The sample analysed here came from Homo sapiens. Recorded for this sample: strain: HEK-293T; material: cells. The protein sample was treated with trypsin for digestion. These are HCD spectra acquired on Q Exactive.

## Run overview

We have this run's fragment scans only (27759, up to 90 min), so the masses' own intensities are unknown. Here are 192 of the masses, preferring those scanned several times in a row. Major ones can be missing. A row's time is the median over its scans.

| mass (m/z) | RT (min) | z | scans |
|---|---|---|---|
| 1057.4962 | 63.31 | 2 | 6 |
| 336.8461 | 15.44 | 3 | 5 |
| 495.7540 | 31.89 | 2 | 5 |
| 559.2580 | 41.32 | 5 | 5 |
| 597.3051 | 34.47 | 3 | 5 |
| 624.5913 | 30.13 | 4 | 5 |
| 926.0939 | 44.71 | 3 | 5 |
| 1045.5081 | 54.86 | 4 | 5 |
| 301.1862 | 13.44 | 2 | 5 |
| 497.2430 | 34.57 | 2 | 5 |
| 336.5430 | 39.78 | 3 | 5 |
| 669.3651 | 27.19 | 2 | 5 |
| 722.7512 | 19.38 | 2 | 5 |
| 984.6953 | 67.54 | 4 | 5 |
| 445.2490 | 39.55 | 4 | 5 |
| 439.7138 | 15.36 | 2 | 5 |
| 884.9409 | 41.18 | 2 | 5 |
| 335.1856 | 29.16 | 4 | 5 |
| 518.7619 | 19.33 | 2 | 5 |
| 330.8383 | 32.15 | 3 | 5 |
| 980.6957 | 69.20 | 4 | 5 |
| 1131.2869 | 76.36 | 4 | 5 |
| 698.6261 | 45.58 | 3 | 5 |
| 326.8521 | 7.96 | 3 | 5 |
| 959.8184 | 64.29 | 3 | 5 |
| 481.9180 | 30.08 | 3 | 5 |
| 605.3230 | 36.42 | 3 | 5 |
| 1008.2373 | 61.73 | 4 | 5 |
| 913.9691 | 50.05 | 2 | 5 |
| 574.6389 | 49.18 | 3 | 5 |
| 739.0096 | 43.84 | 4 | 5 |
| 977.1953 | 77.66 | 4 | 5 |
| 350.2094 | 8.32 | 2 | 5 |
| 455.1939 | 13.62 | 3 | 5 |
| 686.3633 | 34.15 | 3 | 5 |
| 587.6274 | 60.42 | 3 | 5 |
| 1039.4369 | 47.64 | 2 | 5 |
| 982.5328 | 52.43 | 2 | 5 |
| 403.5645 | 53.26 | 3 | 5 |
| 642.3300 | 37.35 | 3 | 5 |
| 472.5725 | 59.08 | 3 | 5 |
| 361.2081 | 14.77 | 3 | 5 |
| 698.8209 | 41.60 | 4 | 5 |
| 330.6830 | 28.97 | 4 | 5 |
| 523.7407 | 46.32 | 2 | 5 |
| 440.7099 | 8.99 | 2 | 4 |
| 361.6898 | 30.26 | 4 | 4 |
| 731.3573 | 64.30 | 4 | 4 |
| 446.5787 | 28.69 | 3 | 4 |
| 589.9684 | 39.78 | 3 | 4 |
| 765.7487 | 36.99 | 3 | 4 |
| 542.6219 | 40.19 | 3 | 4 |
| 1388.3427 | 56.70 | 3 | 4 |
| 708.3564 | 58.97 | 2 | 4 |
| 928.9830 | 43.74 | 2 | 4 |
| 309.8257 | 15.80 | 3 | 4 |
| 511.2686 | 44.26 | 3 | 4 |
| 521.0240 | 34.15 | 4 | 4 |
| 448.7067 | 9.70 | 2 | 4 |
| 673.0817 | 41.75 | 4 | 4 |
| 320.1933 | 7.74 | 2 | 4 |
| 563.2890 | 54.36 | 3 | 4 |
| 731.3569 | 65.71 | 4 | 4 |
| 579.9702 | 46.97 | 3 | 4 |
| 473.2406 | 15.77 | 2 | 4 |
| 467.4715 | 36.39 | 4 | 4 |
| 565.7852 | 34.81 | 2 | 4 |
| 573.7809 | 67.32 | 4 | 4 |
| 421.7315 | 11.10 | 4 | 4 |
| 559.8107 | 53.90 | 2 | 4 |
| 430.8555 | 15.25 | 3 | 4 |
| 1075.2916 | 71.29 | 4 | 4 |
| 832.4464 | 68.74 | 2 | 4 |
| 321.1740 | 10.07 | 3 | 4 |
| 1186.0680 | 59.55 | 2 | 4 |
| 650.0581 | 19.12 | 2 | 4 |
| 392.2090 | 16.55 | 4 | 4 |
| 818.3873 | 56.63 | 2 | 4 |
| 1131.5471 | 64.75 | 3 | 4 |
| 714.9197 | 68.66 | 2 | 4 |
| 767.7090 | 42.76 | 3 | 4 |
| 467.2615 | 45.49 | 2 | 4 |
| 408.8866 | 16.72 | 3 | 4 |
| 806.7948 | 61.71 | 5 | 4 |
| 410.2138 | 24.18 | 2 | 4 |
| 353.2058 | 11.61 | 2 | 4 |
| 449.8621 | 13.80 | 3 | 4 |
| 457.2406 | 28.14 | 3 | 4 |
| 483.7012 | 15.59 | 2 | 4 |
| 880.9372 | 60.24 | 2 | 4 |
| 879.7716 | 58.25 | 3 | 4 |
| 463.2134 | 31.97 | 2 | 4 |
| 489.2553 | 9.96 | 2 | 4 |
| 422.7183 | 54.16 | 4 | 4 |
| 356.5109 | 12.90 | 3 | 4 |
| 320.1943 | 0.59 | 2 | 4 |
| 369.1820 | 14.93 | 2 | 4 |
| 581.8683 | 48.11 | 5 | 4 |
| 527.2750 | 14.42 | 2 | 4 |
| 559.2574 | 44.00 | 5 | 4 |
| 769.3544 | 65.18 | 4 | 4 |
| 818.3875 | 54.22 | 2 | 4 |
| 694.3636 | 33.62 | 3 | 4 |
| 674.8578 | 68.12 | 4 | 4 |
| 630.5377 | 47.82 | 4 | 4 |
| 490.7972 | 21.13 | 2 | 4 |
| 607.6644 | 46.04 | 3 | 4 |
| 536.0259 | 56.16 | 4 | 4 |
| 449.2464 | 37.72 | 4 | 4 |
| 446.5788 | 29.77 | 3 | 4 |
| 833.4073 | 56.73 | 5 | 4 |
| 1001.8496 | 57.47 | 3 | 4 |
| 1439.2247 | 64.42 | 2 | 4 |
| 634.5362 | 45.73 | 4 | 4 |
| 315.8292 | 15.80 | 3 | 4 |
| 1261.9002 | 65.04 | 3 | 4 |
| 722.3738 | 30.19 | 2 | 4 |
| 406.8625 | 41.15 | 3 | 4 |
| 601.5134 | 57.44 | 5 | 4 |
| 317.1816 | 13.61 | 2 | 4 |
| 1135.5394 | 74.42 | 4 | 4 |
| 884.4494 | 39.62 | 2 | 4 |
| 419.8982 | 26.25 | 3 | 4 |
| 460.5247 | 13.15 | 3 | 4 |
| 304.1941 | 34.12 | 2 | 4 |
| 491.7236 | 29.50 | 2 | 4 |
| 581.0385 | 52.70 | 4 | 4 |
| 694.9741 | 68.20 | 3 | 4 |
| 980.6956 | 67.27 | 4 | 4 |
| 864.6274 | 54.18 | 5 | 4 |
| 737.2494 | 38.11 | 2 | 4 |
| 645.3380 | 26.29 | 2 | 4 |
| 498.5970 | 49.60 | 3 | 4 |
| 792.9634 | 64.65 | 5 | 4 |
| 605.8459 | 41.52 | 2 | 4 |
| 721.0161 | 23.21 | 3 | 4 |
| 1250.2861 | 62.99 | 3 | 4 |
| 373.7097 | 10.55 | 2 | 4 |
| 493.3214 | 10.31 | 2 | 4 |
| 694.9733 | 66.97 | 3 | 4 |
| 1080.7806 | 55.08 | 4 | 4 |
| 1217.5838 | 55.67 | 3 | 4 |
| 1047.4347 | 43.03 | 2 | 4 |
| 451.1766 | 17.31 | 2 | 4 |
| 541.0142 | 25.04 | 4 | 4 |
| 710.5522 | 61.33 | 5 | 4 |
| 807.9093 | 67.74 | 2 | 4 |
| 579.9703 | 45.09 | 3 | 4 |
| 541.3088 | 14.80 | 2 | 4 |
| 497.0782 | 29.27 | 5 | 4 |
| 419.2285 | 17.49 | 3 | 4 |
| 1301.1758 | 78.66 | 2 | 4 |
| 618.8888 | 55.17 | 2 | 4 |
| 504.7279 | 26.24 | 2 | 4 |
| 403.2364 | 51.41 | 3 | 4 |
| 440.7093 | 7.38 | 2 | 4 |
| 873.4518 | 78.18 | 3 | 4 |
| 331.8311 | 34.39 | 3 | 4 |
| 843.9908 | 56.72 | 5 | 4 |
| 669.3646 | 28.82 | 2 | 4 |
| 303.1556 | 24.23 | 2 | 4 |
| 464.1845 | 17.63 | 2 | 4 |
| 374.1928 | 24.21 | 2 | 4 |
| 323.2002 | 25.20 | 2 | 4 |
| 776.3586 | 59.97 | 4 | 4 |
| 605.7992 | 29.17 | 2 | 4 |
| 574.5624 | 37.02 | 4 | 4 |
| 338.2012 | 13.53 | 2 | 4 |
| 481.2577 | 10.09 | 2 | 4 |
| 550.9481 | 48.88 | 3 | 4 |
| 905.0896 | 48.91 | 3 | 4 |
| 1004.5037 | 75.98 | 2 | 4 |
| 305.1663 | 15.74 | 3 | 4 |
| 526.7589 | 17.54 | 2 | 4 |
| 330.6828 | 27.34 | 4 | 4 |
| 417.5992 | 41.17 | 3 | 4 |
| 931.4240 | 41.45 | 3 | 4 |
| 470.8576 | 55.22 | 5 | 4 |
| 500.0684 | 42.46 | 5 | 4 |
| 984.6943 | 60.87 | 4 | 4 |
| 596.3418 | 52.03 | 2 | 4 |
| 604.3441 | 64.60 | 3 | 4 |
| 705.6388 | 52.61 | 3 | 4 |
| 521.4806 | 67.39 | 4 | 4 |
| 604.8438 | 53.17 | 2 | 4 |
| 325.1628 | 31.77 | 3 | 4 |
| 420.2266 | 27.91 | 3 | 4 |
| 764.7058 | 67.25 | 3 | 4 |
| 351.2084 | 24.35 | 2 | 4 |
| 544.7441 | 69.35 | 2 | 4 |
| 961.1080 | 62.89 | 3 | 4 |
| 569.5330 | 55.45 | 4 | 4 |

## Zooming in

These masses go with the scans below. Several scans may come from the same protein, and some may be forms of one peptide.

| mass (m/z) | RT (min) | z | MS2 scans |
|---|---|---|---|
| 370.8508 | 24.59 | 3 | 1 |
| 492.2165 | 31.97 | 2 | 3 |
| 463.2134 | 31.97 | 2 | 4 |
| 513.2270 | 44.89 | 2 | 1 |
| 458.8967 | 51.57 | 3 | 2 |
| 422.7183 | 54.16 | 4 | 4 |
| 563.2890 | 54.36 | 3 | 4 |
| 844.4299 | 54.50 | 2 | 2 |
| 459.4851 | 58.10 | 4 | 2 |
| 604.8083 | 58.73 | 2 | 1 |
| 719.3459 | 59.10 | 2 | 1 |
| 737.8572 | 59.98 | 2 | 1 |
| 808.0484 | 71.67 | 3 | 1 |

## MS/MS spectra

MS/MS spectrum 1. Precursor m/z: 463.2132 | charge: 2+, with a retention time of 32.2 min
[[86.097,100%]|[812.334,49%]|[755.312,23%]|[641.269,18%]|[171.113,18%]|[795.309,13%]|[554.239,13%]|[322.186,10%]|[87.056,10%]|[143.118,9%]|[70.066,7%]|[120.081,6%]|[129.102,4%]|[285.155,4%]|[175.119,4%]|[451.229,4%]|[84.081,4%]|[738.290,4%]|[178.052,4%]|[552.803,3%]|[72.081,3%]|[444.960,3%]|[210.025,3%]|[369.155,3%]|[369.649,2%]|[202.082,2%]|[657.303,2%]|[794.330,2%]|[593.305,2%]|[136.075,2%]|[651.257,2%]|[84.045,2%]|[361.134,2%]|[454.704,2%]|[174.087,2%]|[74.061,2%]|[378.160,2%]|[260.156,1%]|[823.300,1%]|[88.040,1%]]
Annotated peaks: 86.097: Imm-L/I; 812.334: y7+; 755.312: y6+; 641.269: y5+; 171.113: b2+; 795.309: y7-NH3+; 554.239: y4+; 322.186: y2+; 87.056: Imm-N; 143.118: a2+; 120.081: Imm-F; 285.155: b3+; 175.119: y1+; 451.229: y3+; 738.290: y6-NH3+; 369.155: y6-H2O++; 369.649: y6-NH3++; 202.082: int. NS; 794.330: y7-H2O+; 84.045: Imm-E-H2O; 454.704: parent-NH3++; 174.087: int. NS-CO; 378.160: y6++
Peptide: LGNSCEFR, 99%
Protein: Double-stranded RNA-specific adenosine deaminase (ADAR, P55265)

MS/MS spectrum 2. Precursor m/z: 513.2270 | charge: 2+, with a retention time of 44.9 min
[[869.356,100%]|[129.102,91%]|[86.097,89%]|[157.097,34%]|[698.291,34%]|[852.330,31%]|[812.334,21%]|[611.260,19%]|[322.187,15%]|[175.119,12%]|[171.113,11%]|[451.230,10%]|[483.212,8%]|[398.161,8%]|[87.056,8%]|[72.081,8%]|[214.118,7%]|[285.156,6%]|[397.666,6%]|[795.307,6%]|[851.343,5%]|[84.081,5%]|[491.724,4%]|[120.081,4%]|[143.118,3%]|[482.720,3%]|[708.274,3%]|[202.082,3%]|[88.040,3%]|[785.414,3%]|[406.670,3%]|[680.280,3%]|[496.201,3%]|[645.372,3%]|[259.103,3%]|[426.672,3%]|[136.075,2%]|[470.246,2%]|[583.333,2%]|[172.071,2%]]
Relative to scan 1, this peptide measures about 100.03 Da heavier. Shared peaks include that scan's y1+, y2+ and y3+.
Annotated peaks: 869.356: y7+; 129.102: a1+; 86.097: Imm-L/I; 157.097: b1+; 698.291: y5+; 852.330: y7-NH3+; 812.334: y6+; 611.260: y4+; 322.187: y2+; 175.119: y1+; 451.230: y3+; 87.056: Imm-N; 214.118: b2+; 397.666: y6-H2O++; 795.307: y6-NH3+; 120.081: Imm-F; 202.082: int. NS; 406.670: y6++; 680.280: y5-H2O+; 259.103: int. GNS; 426.672: y7-NH3++; 172.071: int. GN
Peptide: (carb)-LGNSC(cam)EFR, 85%
Protein: Double-stranded RNA-specific adenosine deaminase (ADAR, P55265)

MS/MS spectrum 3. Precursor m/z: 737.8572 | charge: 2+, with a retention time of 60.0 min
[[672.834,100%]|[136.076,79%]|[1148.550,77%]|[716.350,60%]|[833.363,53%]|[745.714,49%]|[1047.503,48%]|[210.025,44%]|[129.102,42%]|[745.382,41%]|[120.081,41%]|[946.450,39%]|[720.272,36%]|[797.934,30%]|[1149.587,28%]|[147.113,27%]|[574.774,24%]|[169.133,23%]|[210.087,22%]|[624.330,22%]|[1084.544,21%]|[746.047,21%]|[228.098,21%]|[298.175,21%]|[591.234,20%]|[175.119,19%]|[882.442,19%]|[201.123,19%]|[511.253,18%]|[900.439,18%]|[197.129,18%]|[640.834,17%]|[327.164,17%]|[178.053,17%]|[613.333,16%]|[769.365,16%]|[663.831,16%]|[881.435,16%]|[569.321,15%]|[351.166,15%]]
Annotated peaks: 672.834: y11++; 1148.550: y9+; 833.363: y6+; 1047.503: y8+; 129.102: y1-H2O+; 946.450: y7+; 720.272: y5+; 147.113: y1+; 574.774: y9++; 169.133: int. PV-CO; 210.087: b2-H2O+; 624.330: b6-H2O+; 1084.544: y9-CH4SO+; 228.098: b2+; 298.175: int. PVT; 591.234: y4+; 201.123: int. VT; 511.253: b5-H2O+; 197.129: int. PV; 640.834: y11-CH4SO++; 327.164: b3+; 769.365: y6-CH4SO+; 663.831: y11-H2O++
Peptide: (carb)-SPVTTLLEC(cam)M(ox)HK, 85%
Protein: Double-stranded RNA-specific adenosine deaminase (ADAR, P55265)

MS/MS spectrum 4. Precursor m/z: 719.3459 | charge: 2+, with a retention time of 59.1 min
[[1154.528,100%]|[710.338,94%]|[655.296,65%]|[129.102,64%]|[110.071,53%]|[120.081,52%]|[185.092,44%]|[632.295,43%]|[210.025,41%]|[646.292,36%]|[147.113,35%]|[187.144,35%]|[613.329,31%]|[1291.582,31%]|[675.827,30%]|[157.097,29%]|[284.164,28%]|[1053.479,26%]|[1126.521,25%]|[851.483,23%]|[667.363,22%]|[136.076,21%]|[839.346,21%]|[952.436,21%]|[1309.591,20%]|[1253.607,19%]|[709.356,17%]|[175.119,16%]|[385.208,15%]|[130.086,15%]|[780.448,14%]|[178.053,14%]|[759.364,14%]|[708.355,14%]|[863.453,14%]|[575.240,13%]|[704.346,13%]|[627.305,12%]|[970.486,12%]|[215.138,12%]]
Annotated peaks: 1154.528: b10+; 710.338: parent-H2O++; 129.102: y1-H2O+; 110.071: Imm-H; 185.092: b2+; 646.292: b11++; 147.113: y1+; 187.144: int. TL-CO; 1291.582: b11+; 675.827: y11++; 157.097: a2+; 284.164: b3+; 1053.479: y8+; 1126.521: a10+; 839.346: y6+; 952.436: y7+; 1253.607: y10+; 385.208: b4+; 130.086: y1-NH3+; 863.453: b8+; 575.240: y4+; 627.305: y10++; 215.138: int. TL
Peptide: SPVTTLLEC(cam)MHK with a sodium ion in place of a proton (+21.982 Da) (unlocalised), 90%
Protein: Double-stranded RNA-specific adenosine deaminase (ADAR, P55265)

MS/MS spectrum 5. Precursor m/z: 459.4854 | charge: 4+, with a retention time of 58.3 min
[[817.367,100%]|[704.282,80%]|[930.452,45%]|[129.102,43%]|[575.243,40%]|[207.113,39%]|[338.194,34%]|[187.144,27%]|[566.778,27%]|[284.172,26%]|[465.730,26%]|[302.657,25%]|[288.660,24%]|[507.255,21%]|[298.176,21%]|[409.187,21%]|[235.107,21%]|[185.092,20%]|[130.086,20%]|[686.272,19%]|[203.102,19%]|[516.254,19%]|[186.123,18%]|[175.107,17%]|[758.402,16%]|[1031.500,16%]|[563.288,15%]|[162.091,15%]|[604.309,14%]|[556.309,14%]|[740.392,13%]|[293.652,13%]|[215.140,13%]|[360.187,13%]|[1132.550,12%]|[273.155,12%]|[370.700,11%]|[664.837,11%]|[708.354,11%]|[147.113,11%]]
Annotated peaks: 817.367: y6+; 704.282: y5+; 930.452: y7+; 129.102: y1-H2O+; 575.243: y4+; 207.113: a2+; 187.144: int. TL-CO; 566.778: y9++; 284.172: y2+; 465.730: y7++; 302.657: b6++; 507.255: b5+; 298.176: int. PVT; 409.187: y6++; 235.107: b2+; 185.092: int. SP; 130.086: y1-NH3+; 686.272: y5-H2O+; 203.102: int. TT; 516.254: y8++; 186.123: int. GK; 175.107: int. TT-CO; 1031.500: y8+; 563.288: y15+++; 604.309: b6+; 293.652: b6-H2O++; 215.140: int. TL; 360.187: int. SGKS; 1132.550: y9+; 273.155: int. SGK; 664.837: y11++; 708.354: y12++; 147.113: y1+
Peptide: FSGKSPVTTLLEC(cam)MHK, 99%
Protein: Double-stranded RNA-specific adenosine deaminase (ADAR, P55265)

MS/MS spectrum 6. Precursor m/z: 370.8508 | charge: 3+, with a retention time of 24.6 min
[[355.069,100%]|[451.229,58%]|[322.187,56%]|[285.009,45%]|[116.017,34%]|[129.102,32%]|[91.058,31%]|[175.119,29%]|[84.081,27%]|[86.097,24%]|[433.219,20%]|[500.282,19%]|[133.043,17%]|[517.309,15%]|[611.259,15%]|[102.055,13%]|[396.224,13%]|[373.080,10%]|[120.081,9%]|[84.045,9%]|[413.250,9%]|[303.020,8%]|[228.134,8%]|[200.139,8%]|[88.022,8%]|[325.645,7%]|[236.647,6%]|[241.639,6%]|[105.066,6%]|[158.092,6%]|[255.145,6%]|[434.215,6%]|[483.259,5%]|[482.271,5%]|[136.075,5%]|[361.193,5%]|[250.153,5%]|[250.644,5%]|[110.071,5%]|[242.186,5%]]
Compared with scan 1, this peptide measures about 185.12 Da heavier. The peaks in common include that scan's y1+, y2+ and y3+.
Annotated peaks: 451.229: y3+; 322.187: y2+; 175.119: y1+; 84.081: Imm-K-NH3; 86.097: Imm-L/I; 433.219: y3-H2O+; 500.282: b5+; 133.043: Imm-C(cam); 611.259: y4+; 102.055: Imm-E; 396.224: b4-NH3+; 120.081: Imm-F; 84.045: Imm-E-H2O; 413.250: b4+; 241.639: b5-H2O++; 158.092: y1-NH3+; 483.259: b5-NH3+; 482.271: b5-H2O+; 250.644: b5++; 242.186: b2+
Peptide: KLGNSC(cam)EFR, 99%
Protein: Double-stranded RNA-specific adenosine deaminase (ADAR, P55265)

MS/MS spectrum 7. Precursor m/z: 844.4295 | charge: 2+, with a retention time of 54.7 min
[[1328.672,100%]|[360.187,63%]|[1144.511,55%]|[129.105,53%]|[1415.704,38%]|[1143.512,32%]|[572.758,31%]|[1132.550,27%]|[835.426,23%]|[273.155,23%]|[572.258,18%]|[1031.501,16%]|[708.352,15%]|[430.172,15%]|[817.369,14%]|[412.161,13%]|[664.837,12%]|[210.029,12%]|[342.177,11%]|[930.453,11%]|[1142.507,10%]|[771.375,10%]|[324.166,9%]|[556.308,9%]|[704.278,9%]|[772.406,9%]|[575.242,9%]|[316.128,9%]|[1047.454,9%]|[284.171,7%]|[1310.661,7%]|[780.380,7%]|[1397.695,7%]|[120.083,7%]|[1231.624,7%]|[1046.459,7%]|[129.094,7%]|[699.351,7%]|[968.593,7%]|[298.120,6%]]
Against scan 5, this peptide measures about 147.07 Da lighter. The peaks in common include that scan's y4+, y5+, y6+, y7+, y8+, y9+, y11++ and y12++. Shifted by that mass: scan 5's b5+ to 360.187 (b4+ here).
Annotated peaks: 1328.672: y11+; 360.187: b4+; 1415.704: y12+; 1132.550: y9+; 835.426: parent-H2O++; 273.155: b3+; 1031.501: y8+; 708.352: y12++; 817.369: y6+; 664.837: y11++; 342.177: b4-H2O+; 930.453: y7+; 771.375: b14++; 556.308: b6+; 704.278: y5+; 772.406: y13++; 575.242: y4+; 284.171: y2+; 1310.661: y11-H2O+; 1397.695: y12-H2O+; 1231.624: y10+; 699.351: y12-H2O++
Peptide: SGKSPVTTLLEC(cam)MHK, 99%
Protein: Double-stranded RNA-specific adenosine deaminase (ADAR, P55265)

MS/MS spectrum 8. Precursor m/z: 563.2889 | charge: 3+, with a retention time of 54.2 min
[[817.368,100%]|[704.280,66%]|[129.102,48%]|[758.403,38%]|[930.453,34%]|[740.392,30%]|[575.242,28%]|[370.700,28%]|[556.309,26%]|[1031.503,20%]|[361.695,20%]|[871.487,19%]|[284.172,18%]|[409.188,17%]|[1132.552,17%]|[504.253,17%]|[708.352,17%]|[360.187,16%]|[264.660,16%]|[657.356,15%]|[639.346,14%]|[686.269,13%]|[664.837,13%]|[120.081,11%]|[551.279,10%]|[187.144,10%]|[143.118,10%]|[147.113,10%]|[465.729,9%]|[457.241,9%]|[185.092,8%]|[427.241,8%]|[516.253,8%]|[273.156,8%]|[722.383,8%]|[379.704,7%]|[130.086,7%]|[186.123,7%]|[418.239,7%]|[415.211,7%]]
Same neutral mass as scan 7, in a different charge state. Shared peaks include scan 7's y4+, y5+, y6+, y7+, y8+, y9+, y11++ and y12++.
Annotated peaks: 817.368: y6+; 704.280: y5+; 129.102: y1-H2O+; 758.403: b8+; 930.453: y7+; 740.392: b8-H2O+; 575.242: y4+; 370.700: b8-H2O++; 556.309: b6+; 1031.503: y8+; 871.487: b9+; 284.172: y2+; 409.188: y6++; 1132.552: y9+; 708.352: y12++; 360.187: b4+; 657.356: b7+; 639.346: b7-H2O+; 686.269: y5-H2O+; 664.837: y11++; 147.113: y1+; 465.729: y7++; 457.241: b5+; 185.092: int. SP; 427.241: b9-H2O++; 516.253: y8++; 273.156: b3+; 379.704: b8++; 130.086: y1-NH3+; 186.123: int. GK; 415.211: y3+
Peptide: SGKSPVTTLLEC(cam)MHK, 99%
Protein: Double-stranded RNA-specific adenosine deaminase (ADAR, P55265)

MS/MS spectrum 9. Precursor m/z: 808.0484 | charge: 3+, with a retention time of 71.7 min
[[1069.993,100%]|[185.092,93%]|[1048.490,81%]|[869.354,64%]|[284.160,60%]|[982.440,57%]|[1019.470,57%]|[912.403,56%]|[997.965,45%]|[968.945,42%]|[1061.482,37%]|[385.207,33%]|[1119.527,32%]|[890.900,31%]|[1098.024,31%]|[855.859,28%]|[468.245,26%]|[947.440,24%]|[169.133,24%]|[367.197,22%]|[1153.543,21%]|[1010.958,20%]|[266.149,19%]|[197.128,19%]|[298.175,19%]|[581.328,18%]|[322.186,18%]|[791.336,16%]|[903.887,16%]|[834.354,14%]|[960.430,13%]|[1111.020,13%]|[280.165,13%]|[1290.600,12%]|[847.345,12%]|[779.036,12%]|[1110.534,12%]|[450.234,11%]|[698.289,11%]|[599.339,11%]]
Against scan 2, this peptide measures about 1396.68 Da heavier. Shared peaks include scan 2's y2+, y5+ and y7+.
Annotated peaks: 1069.993: y17++; 185.092: b2+; 869.354: y7+; 284.160: b3+; 982.440: y8+; 1019.470: y16++; 912.403: y14++; 968.945: y15++; 1061.482: y17-NH3++; 385.207: b4+; 1119.527: y18++; 855.859: y13++; 468.245: b5-H2O+; 169.133: int. PV-CO; 367.197: b4-H2O+; 1153.543: y9+; 1010.958: y16-NH3++; 266.149: b3-H2O+; 197.128: int. PV; 298.175: int. PVT; 581.328: b6-H2O+; 322.186: y2+; 791.336: y12++; 903.887: y14-NH3++; 960.430: y15-NH3++; 1111.020: y18-NH3++; 280.165: int. PVT-H2O; 1290.600: y10+; 847.345: y13-NH3++; 779.036: y19+++; 698.289: y5+; 599.339: b6+
Peptide: SPVTTLLEC(cam)MHK(carb)LGNSC(cam)EFR, 80%
Protein: Double-stranded RNA-specific adenosine deaminase (ADAR, P55265), if the peptide is right

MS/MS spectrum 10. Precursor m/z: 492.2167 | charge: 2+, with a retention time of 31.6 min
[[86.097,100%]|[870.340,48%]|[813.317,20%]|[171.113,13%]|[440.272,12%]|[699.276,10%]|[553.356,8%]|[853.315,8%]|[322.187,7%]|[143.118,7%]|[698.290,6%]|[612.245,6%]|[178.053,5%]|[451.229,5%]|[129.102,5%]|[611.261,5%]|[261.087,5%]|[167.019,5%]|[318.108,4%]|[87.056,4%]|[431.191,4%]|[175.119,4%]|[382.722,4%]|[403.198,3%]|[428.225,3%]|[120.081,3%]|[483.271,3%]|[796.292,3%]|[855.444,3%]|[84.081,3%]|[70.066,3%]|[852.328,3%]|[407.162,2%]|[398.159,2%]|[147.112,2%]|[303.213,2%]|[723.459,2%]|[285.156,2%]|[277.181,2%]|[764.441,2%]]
Compared with scan 1, the neutral mass is about 58.01 Da heavier. Recurring here: scan 1's b2+, y1+, y2+ and y3+. Shifted by that mass, divided by the ion's charge: that scan's y6+ to 813.317, y6++ to 407.162, y7+ to 870.340.
Annotated peaks: 86.097: Imm-L/I; 870.340: y7+; 813.317: y6+; 171.113: b2+; 853.315: y7-NH3+; 322.187: y2+; 143.118: a2+; 698.290: y5+; 451.229: y3+; 611.261: y4+; 175.119: y1+; 120.081: Imm-F; 796.292: y6-NH3+; 852.328: y7-H2O+; 407.162: y6++; 398.159: y6-H2O++
Peptide: LGN(deam)SC(cam)EFR, 90%
Protein: Double-stranded RNA-specific adenosine deaminase (ADAR, P55265)

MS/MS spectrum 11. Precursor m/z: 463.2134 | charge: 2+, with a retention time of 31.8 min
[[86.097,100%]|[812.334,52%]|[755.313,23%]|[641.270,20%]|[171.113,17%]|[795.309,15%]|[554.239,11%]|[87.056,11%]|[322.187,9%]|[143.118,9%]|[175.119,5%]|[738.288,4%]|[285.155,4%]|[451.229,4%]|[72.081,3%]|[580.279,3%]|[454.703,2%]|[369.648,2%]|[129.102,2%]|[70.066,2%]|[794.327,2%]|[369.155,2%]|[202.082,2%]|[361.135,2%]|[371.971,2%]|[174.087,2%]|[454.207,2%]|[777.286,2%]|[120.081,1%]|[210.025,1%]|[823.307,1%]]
The same precursor as scan 1 and at about the same time. Shared peaks include scan 1's b3+, y1+, y2+, y3+, y4+, y5+, y6+ and y7+.
Annotated peaks: 86.097: Imm-L/I; 812.334: y7+; 755.313: y6+; 641.270: y5+; 171.113: b2+; 795.309: y7-NH3+; 554.239: y4+; 87.056: Imm-N; 322.187: y2+; 143.118: a2+; 175.119: y1+; 738.288: y6-NH3+; 285.155: b3+; 451.229: y3+; 454.703: parent-NH3++; 369.648: y6-NH3++; 794.327: y7-H2O+; 369.155: y6-H2O++; 202.082: int. NS; 174.087: int. NS-CO; 454.207: parent-H2O++; 120.081: Imm-F
Peptide: LGNSCEFR, 99%
Protein: Double-stranded RNA-specific adenosine deaminase (ADAR, P55265)

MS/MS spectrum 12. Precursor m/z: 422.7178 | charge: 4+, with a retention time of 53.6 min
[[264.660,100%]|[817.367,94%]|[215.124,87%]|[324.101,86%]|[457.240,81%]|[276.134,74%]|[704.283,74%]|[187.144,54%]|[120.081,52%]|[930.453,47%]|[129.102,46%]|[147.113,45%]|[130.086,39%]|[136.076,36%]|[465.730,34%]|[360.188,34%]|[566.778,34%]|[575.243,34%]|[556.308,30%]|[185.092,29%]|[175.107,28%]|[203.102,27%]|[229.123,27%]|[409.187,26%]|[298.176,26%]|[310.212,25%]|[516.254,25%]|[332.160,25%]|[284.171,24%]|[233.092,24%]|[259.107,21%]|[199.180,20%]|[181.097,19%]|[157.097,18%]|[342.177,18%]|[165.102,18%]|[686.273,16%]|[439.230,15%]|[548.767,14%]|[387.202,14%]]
The same neutral mass as scan 7, at another charge. The peaks in common include scan 7's b4+, b6+, y2+, y4+, y5+, y6+ and y7+.
Annotated peaks: 817.367: y6+; 457.240: b5+; 704.283: y5+; 930.453: y7+; 129.102: y1-H2O+; 147.113: y1+; 130.086: y1-NH3+; 465.730: y7++; 360.188: b4+; 566.778: y9++; 575.243: y4+; 556.308: b6+; 185.092: int. SP; 175.107: int. TT-CO; 203.102: int. TT; 229.123: b5++; 409.187: y6++; 298.176: int. PVT; 516.254: y8++; 284.171: y2+; 157.097: int. SP-CO; 342.177: b4-H2O+; 686.273: y5-H2O+; 439.230: b5-H2O+
Peptide: SGKSPVTTLLEC(cam)MHK, 99%
Protein: Double-stranded RNA-specific adenosine deaminase (ADAR, P55265)

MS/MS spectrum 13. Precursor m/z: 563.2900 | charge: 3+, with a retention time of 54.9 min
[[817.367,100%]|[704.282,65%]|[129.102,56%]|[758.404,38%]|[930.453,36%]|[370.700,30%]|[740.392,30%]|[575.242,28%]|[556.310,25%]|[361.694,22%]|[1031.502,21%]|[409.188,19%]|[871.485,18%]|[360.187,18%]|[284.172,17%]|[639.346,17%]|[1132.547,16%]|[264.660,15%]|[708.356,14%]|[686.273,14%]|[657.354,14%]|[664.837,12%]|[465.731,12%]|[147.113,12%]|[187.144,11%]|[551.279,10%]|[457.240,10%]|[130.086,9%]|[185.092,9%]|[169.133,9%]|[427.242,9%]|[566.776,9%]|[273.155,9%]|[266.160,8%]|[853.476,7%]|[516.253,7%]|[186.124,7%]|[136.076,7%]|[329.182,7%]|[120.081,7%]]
The same precursor as scan 8. The peaks in common include that scan's y6++, y7+, y7++, y8+, y8++, y9+, y11++ and y12++.
Annotated peaks: 817.367: y6+; 704.282: y5+; 129.102: y1-H2O+; 758.404: b8+; 930.453: y7+; 370.700: b8-H2O++; 740.392: b8-H2O+; 575.242: y4+; 556.310: b6+; 1031.502: y8+; 409.188: y6++; 871.485: b9+; 360.187: b4+; 284.172: y2+; 639.346: b7-H2O+; 1132.547: y9+; 708.356: y12++; 686.273: y5-H2O+; 657.354: b7+; 664.837: y11++; 465.731: y7++; 147.113: y1+; 457.240: b5+; 130.086: y1-NH3+; 185.092: int. SP; 427.242: b9-H2O++; 566.776: y9++; 273.155: b3+; 266.160: y2-H2O+; 853.476: b9-H2O+; 516.253: y8++; 186.124: int. GK; 329.182: b7++
Peptide: SGKSPVTTLLEC(cam)MHK, 99%
Protein: Double-stranded RNA-specific adenosine deaminase (ADAR, P55265)

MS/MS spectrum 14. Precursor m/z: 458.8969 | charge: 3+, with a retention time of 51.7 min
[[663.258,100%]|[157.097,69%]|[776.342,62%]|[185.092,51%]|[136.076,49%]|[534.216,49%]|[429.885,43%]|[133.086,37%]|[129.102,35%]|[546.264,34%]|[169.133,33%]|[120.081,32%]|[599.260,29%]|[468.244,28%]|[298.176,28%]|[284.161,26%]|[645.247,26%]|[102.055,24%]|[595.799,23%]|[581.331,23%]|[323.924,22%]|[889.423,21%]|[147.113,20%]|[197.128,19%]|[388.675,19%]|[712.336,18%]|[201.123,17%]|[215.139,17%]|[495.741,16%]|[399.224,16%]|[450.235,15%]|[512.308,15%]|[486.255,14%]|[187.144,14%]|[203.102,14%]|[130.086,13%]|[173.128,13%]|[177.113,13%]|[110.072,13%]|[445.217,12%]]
Compared with scan 4, this peptide measures about 63.01 Da lighter. The peaks in common include scan 4's b2+, b3+ and y1+. Shifted by that mass, divided by the ion's charge: scan 4's y6+ to 776.342, y7+ to 889.423, y10++ to 595.799.
Annotated peaks: 663.258: y5+; 157.097: a2+; 776.342: y6+; 185.092: b2+; 534.216: y4+; 429.885: y11+++; 129.102: y1-H2O+; 546.264: y9++; 169.133: int. PV-CO; 599.260: y5-CH4SO+; 468.244: b5-H2O+; 298.176: int. PVT; 284.161: b3+; 645.247: y5-H2O+; 102.055: Imm-E; 595.799: y10++; 581.331: b6-H2O+; 889.423: y7+; 147.113: y1+; 197.128: int. PV; 388.675: y6++; 201.123: int. VT; 215.139: int. TL; 495.741: y8++; 399.224: int. PVTT; 512.308: int. PVTTL; 486.255: b5+; 187.144: int. TL-CO; 203.102: int. TT; 130.086: y1-NH3+; 173.128: int. VT-CO; 110.072: Imm-H; 445.217: y7++
Peptide: SPVTTLLECM(ox)HK, 85% / SPVTTLLECMH(ox)K, 10%
Protein: Double-stranded RNA-specific adenosine deaminase (ADAR, P55265)

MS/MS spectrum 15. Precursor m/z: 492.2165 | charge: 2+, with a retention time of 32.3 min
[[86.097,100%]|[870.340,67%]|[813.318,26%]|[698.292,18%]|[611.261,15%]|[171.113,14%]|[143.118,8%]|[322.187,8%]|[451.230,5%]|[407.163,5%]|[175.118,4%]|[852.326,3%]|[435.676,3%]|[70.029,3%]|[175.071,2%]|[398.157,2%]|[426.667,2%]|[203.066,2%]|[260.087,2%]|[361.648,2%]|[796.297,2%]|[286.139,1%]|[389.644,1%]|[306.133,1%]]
The same precursor as scan 10. Recurring here: that scan's y1+, y2+, y3+, y4+, y5+, y6+, y6++ and y7+.
Annotated peaks: 86.097: Imm-L/I; 870.340: y7+; 813.318: y6+; 698.292: y5+; 611.261: y4+; 171.113: b2+; 143.118: a2+; 322.187: y2+; 451.230: y3+; 407.163: y6++; 175.118: y1+; 852.326: y7-H2O+; 435.676: y7++; 175.071: int. N(deam)S-CO; 398.157: y6-H2O++; 426.667: y7-H2O++; 203.066: int. N(deam)S; 260.087: int. GN(deam)S; 796.297: y6-NH3+; 286.139: b3+; 306.133: y4++
Peptide: LGN(deam)SC(cam)EFR, 99%
Protein: Double-stranded RNA-specific adenosine deaminase (ADAR, P55265)

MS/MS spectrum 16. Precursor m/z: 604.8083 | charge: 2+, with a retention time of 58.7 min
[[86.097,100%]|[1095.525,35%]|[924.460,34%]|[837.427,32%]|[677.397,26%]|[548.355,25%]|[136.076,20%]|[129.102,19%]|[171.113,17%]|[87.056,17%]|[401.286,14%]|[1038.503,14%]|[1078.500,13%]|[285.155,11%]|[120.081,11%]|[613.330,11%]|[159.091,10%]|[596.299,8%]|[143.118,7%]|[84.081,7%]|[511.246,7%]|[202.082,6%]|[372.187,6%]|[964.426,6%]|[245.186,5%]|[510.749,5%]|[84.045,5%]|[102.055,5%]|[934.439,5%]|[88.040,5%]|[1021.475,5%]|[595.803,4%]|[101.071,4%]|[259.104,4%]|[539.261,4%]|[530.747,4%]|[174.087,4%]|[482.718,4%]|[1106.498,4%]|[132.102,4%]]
Compared with scan 11, the neutral mass is about 283.19 Da heavier. The peaks in common include that scan's b2+ and b3+. Shifted by that mass: that scan's y4+ to 837.427 (y6+ here), y5+ to 924.460 (y7+ here), y6+ to 1038.503 (y8+ here), y7+ to 1095.525 (y9+ here).
Annotated peaks: 86.097: Imm-L/I; 1095.525: y9+; 924.460: y7+; 837.427: y6+; 677.397: y5+; 548.355: y4+; 171.113: b2+; 87.056: Imm-N; 401.286: y3+; 1038.503: y8+; 1078.500: y9-NH3+; 285.155: b3+; 120.081: Imm-F; 596.299: parent-NH3++; 143.118: a2+; 511.246: y8-NH3++; 202.082: int. NS; 372.187: b4+; 964.426: b8+; 245.186: y2+; 510.749: y8-H2O++; 84.045: Imm-E-H2O; 102.055: Imm-E; 1021.475: y8-NH3+; 595.803: parent-H2O++; 259.104: int. GNS; 539.261: b9++; 530.747: b9-NH3++; 174.087: int. NS-CO; 482.718: b8++; 132.102: y1+
Peptide: LGNSC(cam)EFRLL, 99%
Protein: Double-stranded RNA-specific adenosine deaminase (ADAR, P55265)

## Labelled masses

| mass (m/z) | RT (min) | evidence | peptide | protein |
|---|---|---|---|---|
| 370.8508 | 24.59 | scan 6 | KLGNSC(cam)EFR | ADAR |
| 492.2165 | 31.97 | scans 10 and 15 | LGN(deam)SC(cam)EFR | ADAR |
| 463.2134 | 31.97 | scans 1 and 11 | LGNSCEFR | ADAR |
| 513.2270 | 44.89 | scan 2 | (carb)-LGNSC(cam)EFR | ADAR |
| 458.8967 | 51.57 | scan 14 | SPVTTLLECM(ox)HK (site uncertain) | ADAR |
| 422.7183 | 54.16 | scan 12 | SGKSPVTTLLEC(cam)MHK | ADAR |
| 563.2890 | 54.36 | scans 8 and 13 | SGKSPVTTLLEC(cam)MHK | ADAR |
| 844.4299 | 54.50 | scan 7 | SGKSPVTTLLEC(cam)MHK | ADAR |
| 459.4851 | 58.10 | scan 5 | FSGKSPVTTLLEC(cam)MHK | ADAR |
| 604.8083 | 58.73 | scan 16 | LGNSC(cam)EFRLL | ADAR |
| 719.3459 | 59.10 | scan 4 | SPVTTLLEC(cam)MHK with a sodium ion in place of a proton (+21.982 Da) (unlocalised) | ADAR |
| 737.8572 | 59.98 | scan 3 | (carb)-SPVTTLLEC(cam)M(ox)HK | ADAR |
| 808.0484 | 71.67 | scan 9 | SPVTTLLEC(cam)MHK(carb)LGNSC(cam)EFR (uncertain) | ADAR, if the peptide is right |

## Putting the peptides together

- Scans 1, 2, 3, 4, 5, 6, 7, 8, 10, 11, 12, 13, 14, 15 and 16: 6 peptides of Double-stranded RNA-specific adenosine deaminase (ADAR, P55265). These scans cover residues 610-635 of its 1226 residues. Scan 9 may belong here too.